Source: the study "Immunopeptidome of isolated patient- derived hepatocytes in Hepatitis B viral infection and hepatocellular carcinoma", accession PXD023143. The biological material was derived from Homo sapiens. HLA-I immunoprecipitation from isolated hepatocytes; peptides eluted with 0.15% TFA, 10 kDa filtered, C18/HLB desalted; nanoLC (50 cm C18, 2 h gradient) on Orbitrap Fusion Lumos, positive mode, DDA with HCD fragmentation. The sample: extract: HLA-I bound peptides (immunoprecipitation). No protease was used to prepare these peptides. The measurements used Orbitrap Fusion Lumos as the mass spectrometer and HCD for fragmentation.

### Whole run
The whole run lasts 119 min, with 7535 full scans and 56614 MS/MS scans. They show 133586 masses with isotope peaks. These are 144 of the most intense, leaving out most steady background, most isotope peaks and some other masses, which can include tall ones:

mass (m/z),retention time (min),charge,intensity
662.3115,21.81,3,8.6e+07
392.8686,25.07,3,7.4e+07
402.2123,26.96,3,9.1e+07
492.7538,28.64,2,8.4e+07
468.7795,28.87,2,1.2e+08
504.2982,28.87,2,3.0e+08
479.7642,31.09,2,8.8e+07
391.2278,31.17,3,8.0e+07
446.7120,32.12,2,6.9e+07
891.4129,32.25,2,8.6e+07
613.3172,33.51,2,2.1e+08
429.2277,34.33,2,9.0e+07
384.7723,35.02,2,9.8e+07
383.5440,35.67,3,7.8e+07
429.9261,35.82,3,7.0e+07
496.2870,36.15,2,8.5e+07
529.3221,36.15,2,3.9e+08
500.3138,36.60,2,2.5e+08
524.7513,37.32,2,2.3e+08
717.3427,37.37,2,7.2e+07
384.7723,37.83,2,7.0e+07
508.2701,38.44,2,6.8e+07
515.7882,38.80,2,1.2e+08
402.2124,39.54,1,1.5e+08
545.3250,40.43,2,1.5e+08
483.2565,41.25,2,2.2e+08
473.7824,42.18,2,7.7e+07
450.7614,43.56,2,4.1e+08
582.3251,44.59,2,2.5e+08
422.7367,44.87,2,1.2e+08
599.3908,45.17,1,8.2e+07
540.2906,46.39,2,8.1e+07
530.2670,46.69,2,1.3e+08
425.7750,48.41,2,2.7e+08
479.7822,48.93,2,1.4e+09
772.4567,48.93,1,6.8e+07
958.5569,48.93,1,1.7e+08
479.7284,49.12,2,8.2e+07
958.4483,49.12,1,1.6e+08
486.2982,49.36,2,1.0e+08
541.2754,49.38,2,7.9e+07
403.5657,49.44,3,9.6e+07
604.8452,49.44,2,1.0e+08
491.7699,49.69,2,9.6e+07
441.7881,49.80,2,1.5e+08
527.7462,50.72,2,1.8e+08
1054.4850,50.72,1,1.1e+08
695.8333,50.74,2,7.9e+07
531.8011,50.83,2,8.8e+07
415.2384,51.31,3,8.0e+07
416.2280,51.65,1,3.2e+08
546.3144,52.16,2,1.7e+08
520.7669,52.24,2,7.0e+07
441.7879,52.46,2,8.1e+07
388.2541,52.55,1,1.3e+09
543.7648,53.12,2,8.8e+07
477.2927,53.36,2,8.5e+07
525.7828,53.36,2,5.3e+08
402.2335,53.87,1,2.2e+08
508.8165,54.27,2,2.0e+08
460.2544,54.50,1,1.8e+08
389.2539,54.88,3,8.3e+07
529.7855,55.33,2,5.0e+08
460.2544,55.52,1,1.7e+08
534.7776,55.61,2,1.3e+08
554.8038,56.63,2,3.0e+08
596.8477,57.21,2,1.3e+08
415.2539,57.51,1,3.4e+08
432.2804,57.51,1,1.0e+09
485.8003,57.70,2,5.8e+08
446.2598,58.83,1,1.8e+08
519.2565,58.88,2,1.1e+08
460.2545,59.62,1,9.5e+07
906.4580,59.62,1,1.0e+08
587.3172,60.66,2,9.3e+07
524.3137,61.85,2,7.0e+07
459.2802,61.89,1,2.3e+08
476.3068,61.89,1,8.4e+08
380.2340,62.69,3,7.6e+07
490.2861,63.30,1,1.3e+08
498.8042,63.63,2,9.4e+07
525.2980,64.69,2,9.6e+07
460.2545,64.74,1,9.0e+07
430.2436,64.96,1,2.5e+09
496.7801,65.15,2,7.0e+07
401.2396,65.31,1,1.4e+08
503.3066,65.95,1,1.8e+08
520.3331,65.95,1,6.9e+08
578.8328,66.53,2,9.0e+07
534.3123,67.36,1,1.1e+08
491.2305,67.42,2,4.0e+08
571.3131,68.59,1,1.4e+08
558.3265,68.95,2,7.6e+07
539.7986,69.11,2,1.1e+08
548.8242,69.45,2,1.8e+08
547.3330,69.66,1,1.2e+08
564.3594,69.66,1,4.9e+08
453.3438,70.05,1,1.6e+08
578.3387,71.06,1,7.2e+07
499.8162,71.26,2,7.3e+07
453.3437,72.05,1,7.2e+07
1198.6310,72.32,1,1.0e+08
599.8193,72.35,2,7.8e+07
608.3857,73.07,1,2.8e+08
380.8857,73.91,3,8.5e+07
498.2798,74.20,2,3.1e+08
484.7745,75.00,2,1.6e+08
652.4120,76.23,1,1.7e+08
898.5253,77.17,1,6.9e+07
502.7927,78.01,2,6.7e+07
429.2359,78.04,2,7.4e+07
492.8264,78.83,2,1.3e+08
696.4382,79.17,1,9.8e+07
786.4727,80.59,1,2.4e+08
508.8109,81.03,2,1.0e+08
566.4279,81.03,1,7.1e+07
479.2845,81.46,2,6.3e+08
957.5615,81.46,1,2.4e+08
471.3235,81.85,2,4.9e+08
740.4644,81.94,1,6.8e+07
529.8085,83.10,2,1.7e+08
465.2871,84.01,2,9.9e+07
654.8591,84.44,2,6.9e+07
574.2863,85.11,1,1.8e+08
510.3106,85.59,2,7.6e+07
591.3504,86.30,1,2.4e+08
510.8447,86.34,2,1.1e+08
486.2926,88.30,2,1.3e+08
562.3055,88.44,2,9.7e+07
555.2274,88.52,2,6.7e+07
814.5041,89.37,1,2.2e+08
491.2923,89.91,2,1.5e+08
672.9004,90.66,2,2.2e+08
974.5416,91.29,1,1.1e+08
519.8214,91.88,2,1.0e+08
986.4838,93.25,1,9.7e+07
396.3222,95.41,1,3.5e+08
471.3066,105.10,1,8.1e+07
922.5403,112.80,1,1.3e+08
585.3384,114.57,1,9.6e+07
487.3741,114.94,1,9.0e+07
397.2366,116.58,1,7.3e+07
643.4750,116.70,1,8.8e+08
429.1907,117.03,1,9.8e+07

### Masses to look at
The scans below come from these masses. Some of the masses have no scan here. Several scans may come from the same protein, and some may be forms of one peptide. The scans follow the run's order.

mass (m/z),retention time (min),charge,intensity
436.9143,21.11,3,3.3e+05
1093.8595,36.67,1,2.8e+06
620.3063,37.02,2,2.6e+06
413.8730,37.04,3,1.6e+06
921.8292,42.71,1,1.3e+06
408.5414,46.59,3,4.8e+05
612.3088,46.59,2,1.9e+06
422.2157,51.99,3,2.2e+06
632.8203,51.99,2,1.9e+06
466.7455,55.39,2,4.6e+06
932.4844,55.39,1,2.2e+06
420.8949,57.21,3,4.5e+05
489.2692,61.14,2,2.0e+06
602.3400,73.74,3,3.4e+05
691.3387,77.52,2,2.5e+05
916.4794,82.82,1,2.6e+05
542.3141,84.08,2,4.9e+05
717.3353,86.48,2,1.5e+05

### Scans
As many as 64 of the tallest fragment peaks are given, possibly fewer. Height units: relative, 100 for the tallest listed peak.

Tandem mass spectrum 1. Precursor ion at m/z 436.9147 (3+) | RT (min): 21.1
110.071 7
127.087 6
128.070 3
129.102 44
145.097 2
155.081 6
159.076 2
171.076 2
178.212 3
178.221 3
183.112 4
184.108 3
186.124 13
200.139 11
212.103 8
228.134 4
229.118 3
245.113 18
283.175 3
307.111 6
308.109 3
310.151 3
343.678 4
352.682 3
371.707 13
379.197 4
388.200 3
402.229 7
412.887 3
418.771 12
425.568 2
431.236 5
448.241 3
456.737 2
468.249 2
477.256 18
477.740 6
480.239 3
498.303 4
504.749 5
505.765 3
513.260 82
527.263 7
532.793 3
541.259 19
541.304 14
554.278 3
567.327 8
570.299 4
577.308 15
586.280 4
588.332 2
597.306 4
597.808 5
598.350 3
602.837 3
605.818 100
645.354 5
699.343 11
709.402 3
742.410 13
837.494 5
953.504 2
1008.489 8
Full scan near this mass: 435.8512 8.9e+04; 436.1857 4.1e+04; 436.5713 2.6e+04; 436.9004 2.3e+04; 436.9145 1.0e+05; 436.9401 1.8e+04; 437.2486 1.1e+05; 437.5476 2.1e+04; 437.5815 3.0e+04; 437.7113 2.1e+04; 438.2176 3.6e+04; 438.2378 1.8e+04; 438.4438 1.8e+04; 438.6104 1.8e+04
Annotated peaks:
245.113 y2 +PE
588.332 y5 +SKK
645.354 y6 +G
742.410 y7 +P
371.707 y7++
953.504 y9 +PN
477.256 y9++
541.304 y10++ +K
228.134 b2 +NL
567.327 b5 +KPN
468.249 y9-H2O++
532.793 y10-NH3++
200.139 a2
431.236 precursor-NH3+++
498.303 int(PGSKK)
Peptide candidates:
1. NLKPNPGSKKPE 99%

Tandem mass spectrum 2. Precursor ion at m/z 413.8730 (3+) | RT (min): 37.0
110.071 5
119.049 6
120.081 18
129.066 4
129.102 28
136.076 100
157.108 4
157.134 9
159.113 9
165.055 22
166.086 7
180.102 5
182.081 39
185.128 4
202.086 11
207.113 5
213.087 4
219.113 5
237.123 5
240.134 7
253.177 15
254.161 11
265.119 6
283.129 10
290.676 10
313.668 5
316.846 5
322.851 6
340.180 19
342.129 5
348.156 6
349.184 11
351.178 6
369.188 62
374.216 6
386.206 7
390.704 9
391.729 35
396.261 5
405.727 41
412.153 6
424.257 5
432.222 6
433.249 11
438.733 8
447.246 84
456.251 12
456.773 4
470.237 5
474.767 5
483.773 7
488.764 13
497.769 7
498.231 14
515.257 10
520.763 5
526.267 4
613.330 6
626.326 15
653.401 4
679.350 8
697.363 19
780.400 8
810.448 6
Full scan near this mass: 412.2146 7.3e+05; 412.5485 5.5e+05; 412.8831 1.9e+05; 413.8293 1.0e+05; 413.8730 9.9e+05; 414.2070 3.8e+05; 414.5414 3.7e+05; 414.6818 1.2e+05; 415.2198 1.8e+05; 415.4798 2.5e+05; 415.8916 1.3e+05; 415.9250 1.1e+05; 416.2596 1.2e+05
Annotated peaks:
182.081 y1 +Y
283.129 y2 +T
254.161 b2 +RP
369.188 b3 +D
498.231 b4 +E
626.326 b5 +K
313.668 b5++
697.363 b6 +A
349.184 b6++
810.448 b7 +I
405.727 b7++
265.119 y2-H2O
412.153 y3-H2O
351.178 b3-H2O
679.350 b6-H2O
340.180 b6-H2O++
470.237 b8-H2O++
520.763 b9-H2O++
157.134 int(AI-CO)
185.128 int(AI)
213.087 int(PD)
342.129 int(PDE)
136.076 Y immonium
Peptide candidates:
1. RPDEKAIM[Oxidation]TY 99%

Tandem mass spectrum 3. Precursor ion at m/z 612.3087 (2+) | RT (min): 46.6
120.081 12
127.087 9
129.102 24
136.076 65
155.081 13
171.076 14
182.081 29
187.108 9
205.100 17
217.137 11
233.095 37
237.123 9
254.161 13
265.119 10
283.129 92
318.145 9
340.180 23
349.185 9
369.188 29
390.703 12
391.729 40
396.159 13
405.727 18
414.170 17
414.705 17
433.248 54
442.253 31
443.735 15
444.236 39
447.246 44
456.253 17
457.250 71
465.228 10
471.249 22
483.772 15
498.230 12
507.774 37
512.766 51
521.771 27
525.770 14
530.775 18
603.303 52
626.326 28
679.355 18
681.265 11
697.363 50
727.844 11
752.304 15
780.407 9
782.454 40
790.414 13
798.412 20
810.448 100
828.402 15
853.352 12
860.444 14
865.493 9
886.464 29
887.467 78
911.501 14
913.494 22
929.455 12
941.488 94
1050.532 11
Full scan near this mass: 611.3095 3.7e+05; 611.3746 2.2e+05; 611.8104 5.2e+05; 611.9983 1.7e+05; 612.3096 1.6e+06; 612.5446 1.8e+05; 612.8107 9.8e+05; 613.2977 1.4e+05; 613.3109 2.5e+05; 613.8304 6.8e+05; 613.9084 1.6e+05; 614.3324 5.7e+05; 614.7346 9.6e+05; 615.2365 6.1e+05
Relative to scan 2, this peptide measures about 15.99 Da lighter. Shared peaks include that scan's b4, b5, b6, b6++, b7, b7++, y1 and y2.
Annotated peaks:
182.081 y1 +Y
283.129 y2 +T
414.170 y3 +M
254.161 b2 +RP
369.188 b3 +D
498.230 b4 +E
626.326 b5 +K
697.363 b6 +A
349.185 b6++
810.448 b7 +I
405.727 b7++
941.488 b8 +M
471.249 b8++
521.771 b9++ +T
265.119 y2-H2O
396.159 y3-H2O
679.355 b6-H2O
340.180 b6-H2O++
512.766 b9-H2O++
782.454 a7
913.494 a8
603.303 precursor-H2O++
205.100 int(MT-CO)
233.095 int(MT)
136.076 Y immonium
Peptide candidates:
1. RPDEKAIMTY 99%

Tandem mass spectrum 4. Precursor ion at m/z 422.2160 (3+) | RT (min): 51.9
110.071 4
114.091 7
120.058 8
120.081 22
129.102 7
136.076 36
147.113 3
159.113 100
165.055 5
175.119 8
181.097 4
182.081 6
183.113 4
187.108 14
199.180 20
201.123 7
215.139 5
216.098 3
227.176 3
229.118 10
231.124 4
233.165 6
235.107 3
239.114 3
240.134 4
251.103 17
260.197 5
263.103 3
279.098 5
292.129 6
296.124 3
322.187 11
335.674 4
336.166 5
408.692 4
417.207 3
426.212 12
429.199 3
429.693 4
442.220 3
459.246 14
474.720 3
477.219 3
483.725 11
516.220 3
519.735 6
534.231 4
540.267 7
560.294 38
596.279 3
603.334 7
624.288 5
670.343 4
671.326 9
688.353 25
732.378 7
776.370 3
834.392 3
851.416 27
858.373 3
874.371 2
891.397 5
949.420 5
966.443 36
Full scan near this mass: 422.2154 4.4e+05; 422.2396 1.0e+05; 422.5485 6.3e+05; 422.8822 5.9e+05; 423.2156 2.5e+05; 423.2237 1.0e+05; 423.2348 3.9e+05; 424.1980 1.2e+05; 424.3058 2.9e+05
Annotated peaks:
182.081 y1 +Y
296.124 y2 +N
534.231 y4 +HT
776.370 y6 +NK
891.397 y7 +D
519.735 y8++ +F
227.176 b2 +LI
279.098 y2-NH3
516.220 y4-H2O
874.371 y7-NH3
199.180 a2
110.071 H immonium
120.081 F immonium
136.076 Y immonium
Peptide candidates:
1. LIFDNKHTNY 99%
Likely also present: SVIDYQTHFR, 3+, precursor 422.55. Ions: y1 175.119, b2 187.108, y2 322.187, y3 459.246, y4 560.294, y5 688.353, y6 851.416, y7 966.443

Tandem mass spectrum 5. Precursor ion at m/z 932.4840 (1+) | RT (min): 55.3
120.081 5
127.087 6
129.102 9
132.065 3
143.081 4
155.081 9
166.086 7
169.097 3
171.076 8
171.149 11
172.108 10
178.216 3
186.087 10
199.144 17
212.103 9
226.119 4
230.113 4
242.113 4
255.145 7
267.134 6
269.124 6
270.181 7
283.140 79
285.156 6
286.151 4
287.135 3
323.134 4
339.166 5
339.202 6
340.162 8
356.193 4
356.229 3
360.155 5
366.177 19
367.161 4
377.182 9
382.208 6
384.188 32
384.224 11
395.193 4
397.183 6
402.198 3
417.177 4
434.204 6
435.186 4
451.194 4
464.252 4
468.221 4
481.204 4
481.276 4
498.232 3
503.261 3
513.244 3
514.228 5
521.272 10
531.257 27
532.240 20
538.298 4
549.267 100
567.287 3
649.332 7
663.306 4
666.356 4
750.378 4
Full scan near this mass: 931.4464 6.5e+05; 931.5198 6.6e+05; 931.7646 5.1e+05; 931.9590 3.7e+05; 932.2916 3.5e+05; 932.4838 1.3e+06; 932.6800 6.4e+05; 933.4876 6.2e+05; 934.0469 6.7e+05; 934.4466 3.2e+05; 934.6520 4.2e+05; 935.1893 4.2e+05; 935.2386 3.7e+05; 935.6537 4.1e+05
Annotated peaks:
166.086 y1 +F
267.134 y2 +T
395.193 y3 +Q
549.267 y5 +PG
663.306 y6 +N
199.144 b2 +VV
270.181 b3 +A
384.224 b4 +N
481.276 b5 +P
538.298 b6 +G
666.356 b7 +Q
377.182 y3-H2O
434.204 y4-H2O
435.186 y4-NH3
531.257 y5-H2O
532.240 y5-NH3
464.252 b5-NH3
521.272 b6-NH3
649.332 b7-NH3
750.378 b8-NH3
171.149 a2
356.229 a4
127.087 int(PG-CO)
155.081 int(PG)
186.087 int(AN)
212.103 int(NP)
230.113 int(QT)
269.124 int(NPG)
283.140 int(ANP)
285.156 int(VAN)
287.135 int(GQT)
340.162 int(ANPG)
382.208 int(VANP)
384.188 int(PGQT)
397.183 int(NPGQ)
120.081 F immonium
Peptide candidates:
1. VVANPGQTF 99%

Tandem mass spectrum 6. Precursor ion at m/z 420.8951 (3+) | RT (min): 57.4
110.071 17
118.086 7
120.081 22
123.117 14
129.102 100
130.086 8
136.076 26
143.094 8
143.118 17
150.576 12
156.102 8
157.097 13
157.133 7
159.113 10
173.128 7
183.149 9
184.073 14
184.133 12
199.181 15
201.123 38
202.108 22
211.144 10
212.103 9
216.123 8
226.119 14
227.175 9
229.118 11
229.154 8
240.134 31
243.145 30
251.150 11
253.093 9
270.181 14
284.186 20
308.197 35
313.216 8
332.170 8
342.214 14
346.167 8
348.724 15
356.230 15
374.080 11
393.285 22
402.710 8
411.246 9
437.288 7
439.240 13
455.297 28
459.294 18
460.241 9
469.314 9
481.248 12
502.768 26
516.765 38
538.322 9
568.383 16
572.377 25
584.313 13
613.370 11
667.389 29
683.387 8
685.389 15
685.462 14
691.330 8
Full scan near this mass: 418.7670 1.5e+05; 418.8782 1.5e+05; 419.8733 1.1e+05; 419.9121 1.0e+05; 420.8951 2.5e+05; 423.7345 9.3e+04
Annotated peaks:
229.154 y2 +PL
667.389 y7
460.241 y9++ +HD
229.118 b2 +DI
240.134 b4++ +IH
481.248 b9++
516.765 b10++ +A
211.144 y2-H2O
201.123 a2
110.071 H immonium
Peptide candidates:
1. DIIHDPGRGAPL 99%

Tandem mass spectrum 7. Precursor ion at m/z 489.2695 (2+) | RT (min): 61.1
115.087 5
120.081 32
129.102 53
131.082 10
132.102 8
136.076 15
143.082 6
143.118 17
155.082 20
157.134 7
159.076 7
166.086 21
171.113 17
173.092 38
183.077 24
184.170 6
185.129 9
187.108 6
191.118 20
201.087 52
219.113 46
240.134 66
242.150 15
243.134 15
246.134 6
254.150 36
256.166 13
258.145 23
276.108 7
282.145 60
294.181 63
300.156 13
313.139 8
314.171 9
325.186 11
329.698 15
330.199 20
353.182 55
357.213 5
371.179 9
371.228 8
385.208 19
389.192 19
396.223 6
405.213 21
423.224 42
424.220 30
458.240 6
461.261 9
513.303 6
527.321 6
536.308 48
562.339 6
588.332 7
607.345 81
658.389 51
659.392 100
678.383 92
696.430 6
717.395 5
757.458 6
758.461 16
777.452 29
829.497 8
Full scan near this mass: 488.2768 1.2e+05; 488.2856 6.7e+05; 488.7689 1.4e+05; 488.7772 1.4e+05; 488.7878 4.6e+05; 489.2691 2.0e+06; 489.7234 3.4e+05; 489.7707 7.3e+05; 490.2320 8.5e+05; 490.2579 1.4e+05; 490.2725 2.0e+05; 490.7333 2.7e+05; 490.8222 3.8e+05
Annotated peaks:
166.086 y1 +F
294.181 y2 +K
423.224 y3 +E
536.308 y4 +I
607.345 y5 +A
678.383 y6 +A
777.452 y7 +V
201.087 b2 +EA
300.156 b3 +V
405.213 y3-H2O
183.077 b2-H2O
282.145 b3-H2O
353.182 b4-H2O
424.220 b5-H2O
173.092 a2
115.087 int(AA-CO)
143.082 int(AA)
143.118 int(AV-CO)
157.134 int(AI-CO)
171.113 int(AV)
185.129 int(AI)
240.134 int(EK-H2O)
242.150 int(AVA)
243.134 int(IE)
256.166 int(AAI)
258.145 int(EK)
314.171 int(AIE)
371.228 int(IEK)
385.208 int(AAIE)
120.081 F immonium
Peptide candidates:
1. EAVAAIEKF 99%

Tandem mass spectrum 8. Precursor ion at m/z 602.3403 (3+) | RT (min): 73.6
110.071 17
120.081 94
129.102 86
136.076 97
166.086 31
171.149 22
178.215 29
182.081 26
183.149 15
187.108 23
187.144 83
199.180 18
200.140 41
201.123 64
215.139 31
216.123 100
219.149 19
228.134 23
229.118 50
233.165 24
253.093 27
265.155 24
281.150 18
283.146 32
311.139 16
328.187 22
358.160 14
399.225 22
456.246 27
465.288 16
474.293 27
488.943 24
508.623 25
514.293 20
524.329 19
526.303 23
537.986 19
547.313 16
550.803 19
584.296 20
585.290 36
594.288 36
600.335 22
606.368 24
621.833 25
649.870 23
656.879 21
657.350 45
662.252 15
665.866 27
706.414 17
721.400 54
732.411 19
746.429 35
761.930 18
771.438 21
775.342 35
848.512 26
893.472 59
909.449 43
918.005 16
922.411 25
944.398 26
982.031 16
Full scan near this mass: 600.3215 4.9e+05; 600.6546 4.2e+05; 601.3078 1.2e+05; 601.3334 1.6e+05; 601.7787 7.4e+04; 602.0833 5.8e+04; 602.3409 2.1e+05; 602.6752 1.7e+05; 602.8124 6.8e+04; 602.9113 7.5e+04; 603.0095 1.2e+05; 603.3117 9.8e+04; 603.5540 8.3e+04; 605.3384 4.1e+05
Annotated peaks:
166.086 y1 +F
265.155 y2 +V
606.368 y12++
732.411 y14++ +HD
526.303 y15+++ +I
229.118 b2 +DI
594.288 b5 +IHD
621.833 b12++
657.350 b13++ +A
721.400 b14++ +K
761.930 b15-H2O++
201.123 a2
110.071 H immonium
120.081 F immonium
Peptide candidates:
1. DIIHDPGRGAPLAKVVF 99%

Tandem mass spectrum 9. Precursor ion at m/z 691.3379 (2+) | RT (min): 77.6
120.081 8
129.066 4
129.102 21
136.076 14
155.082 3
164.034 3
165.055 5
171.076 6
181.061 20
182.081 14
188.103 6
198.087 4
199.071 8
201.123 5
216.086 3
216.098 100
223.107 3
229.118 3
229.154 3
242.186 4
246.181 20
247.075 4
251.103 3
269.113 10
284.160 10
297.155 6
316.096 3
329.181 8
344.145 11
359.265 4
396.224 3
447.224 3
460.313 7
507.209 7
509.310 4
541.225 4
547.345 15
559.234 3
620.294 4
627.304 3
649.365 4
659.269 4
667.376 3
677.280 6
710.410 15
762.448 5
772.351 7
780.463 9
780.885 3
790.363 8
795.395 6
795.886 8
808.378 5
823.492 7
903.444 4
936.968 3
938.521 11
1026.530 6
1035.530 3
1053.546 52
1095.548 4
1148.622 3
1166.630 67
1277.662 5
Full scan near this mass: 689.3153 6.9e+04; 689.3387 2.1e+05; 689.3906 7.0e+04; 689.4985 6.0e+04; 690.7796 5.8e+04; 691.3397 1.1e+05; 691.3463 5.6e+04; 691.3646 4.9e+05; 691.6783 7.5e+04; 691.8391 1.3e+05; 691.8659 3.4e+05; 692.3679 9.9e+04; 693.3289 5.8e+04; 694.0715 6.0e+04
Annotated peaks:
182.081 y1 +Y
269.113 y2 +S
509.310 b5
667.376 b7 +GT
780.463 b8 +I
1026.530 b10 +MD
251.103 y2-H2O
649.365 b7-H2O
762.448 b8-H2O
1095.548 b11-H2O
136.076 Y immonium
Peptide candidates:
1. LPAQVGTIMDSSY 90%
Likely also present: SQIDDLYSTIKV, 2+, precursor 691.36. Ions: b2 216.098, y2 246.181, b3 329.181, y3 359.265, y4 460.313, y5 547.345, b5 559.234, y6 710.410, y7 823.492, y8 938.521, y9 1053.546, y10 1166.630

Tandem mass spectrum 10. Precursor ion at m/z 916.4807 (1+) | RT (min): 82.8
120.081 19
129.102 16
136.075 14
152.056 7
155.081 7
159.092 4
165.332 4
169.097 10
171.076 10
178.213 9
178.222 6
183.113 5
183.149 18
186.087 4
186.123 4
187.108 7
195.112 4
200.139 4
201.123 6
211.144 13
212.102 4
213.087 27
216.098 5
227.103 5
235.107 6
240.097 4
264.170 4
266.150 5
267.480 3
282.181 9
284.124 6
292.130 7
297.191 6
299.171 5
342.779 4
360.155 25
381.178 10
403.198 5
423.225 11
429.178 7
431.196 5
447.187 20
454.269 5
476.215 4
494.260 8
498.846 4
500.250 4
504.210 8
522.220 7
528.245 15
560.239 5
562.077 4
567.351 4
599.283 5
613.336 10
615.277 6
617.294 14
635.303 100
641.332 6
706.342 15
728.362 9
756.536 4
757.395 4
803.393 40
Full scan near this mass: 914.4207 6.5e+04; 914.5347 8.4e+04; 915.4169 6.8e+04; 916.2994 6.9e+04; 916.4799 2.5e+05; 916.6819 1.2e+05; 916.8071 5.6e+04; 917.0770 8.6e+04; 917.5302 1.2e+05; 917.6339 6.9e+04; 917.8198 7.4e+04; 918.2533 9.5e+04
Annotated peaks:
423.225 y4
635.303 y6 +PD
706.342 y7 +A
803.393 y8 +P
211.144 b2 +IP
282.181 b3 +A
494.260 b5 +PD
641.332 b6 +F
728.362 b7 +S
617.294 y6-H2O
183.149 a2
613.336 a6
169.097 int(PA)
213.087 int(PD)
235.107 int(FS)
266.150 int(PAP)
284.124 int(APD)
292.130 int(FSG)
360.155 int(PDF)
381.178 int(PAPD)
431.196 int(APDF)
447.187 int(PDFS)
504.210 int(PDFSG)
528.245 int(PAPDF)
615.277 int(PAPDFS)
120.081 F immonium
Peptide candidates:
1. IPAPDFSGL 98%

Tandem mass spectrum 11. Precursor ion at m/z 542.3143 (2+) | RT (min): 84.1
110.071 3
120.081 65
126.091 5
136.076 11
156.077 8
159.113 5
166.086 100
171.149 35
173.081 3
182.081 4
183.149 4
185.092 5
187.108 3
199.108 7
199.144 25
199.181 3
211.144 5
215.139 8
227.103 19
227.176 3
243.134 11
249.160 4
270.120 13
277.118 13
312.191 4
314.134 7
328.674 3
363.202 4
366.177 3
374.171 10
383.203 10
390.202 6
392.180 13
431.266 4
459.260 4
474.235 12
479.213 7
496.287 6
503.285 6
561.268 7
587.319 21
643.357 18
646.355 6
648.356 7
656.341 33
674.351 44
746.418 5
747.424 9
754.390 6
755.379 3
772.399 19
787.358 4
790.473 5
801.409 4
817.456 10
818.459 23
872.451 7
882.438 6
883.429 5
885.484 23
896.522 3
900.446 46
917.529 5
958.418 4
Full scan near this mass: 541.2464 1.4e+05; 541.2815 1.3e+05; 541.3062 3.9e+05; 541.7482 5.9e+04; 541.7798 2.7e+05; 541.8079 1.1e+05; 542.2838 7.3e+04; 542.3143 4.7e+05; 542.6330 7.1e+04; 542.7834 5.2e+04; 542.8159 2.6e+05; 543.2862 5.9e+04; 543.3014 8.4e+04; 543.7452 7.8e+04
Annotated peaks:
156.077 y1 +H
270.120 y2 +N
383.203 y3 +L
496.287 y4 +I
643.357 y5 +F
772.399 y6 +E
885.484 y7 +I
199.144 b2 +VV
366.177 y3-NH3
754.390 y6-H2O
755.379 y6-NH3
171.149 a2
390.202 int(IEF)
503.285 int(IEFI)
110.071 H immonium
120.081 F immonium
Peptide candidates:
1. VVIEFILNH 99%

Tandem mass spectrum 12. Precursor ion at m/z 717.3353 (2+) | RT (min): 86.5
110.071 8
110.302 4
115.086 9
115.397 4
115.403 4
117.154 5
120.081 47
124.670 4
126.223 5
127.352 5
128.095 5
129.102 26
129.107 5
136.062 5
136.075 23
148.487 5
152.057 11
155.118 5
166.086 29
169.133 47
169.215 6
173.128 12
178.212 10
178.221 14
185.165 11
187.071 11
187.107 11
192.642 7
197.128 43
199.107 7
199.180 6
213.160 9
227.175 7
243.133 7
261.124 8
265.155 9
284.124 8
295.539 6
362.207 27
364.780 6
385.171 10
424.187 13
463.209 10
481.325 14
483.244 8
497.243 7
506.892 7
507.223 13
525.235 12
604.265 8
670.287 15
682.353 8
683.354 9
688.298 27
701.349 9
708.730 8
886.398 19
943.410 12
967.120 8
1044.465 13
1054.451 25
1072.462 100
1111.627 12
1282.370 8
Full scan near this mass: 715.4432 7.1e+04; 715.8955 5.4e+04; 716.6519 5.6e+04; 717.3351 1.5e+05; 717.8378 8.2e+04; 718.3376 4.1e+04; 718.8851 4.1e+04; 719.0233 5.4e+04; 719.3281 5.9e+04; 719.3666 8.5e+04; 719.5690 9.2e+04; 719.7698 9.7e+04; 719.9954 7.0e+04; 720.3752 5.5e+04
Annotated peaks:
166.086 y1 +F
265.155 y2 +V
362.207 y3 +P
261.124 b2 +YP
424.187 b3 +Y
688.298 b5 +YT
886.398 b7 +PT
1072.462 b9 +GE
670.287 b5-H2O
1054.451 b9-H2O
1044.465 a9
169.133 int(PV-CO)
187.071 int(GE)
197.128 int(PV)
199.107 int(TP)
284.124 int(GEP)
385.171 int(PTGE)
525.235 int(PYYT)
120.081 F immonium
136.075 Y immonium
Peptide candidates:
1. YPYYTPTGEPVF 95%

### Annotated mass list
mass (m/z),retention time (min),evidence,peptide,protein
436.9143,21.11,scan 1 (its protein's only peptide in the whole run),NLKPNPGSKKPE,MRPL15 (rests on one peptide)
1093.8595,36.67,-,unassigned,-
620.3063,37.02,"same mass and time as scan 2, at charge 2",RPDEKAIM[Oxidation]TY,ACTN4 (or a close relative)
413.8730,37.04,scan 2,RPDEKAIM[Oxidation]TY,ACTN4 (or a close relative)
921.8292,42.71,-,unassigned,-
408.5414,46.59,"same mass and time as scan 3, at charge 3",RPDEKAIMTY,ACTN4 (or a close relative)
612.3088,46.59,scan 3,RPDEKAIMTY,ACTN4 (or a close relative)
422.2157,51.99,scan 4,LIFDNKHTNY,ACTN4 (or a close relative)
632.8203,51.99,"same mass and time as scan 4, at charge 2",LIFDNKHTNY,ACTN4 (or a close relative)
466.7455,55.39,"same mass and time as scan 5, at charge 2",VVANPGQTF,HYAL1
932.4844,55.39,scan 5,VVANPGQTF,HYAL1
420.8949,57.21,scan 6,DIIHDPGRGAPL,RPL8
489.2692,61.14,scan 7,EAVAAIEKF,SDS
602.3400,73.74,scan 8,DIIHDPGRGAPLAKVVF,RPL8
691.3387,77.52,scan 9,LPAQVGTIMDSSY,BMP2K
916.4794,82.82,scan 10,IPAPDFSGL,HYAL1
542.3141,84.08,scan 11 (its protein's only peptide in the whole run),VVIEFILNH,ARHGAP31 (rests on one peptide)
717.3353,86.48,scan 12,YPYYTPTGEPVF,HYAL1

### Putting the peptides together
- Scans 2, 3 and 4: 2 peptides of Alpha-actinin-4 (ACTN4, O43707). These scans cover residues 251-260 and 718-727 of its 911 residues. Each could also come from a close relative.
- Scans 5, 10 and 12: 3 peptides of Hyaluronidase-1 (HYAL1, Q12794). These scans cover residues 58-66, 82-93 and 117-125 of its 435 residues.
- Scans 6 and 8: 2 peptides of Large ribosomal subunit protein uL2 (RPL8, P62917). These scans cover residues 47-63 of its 257 residues.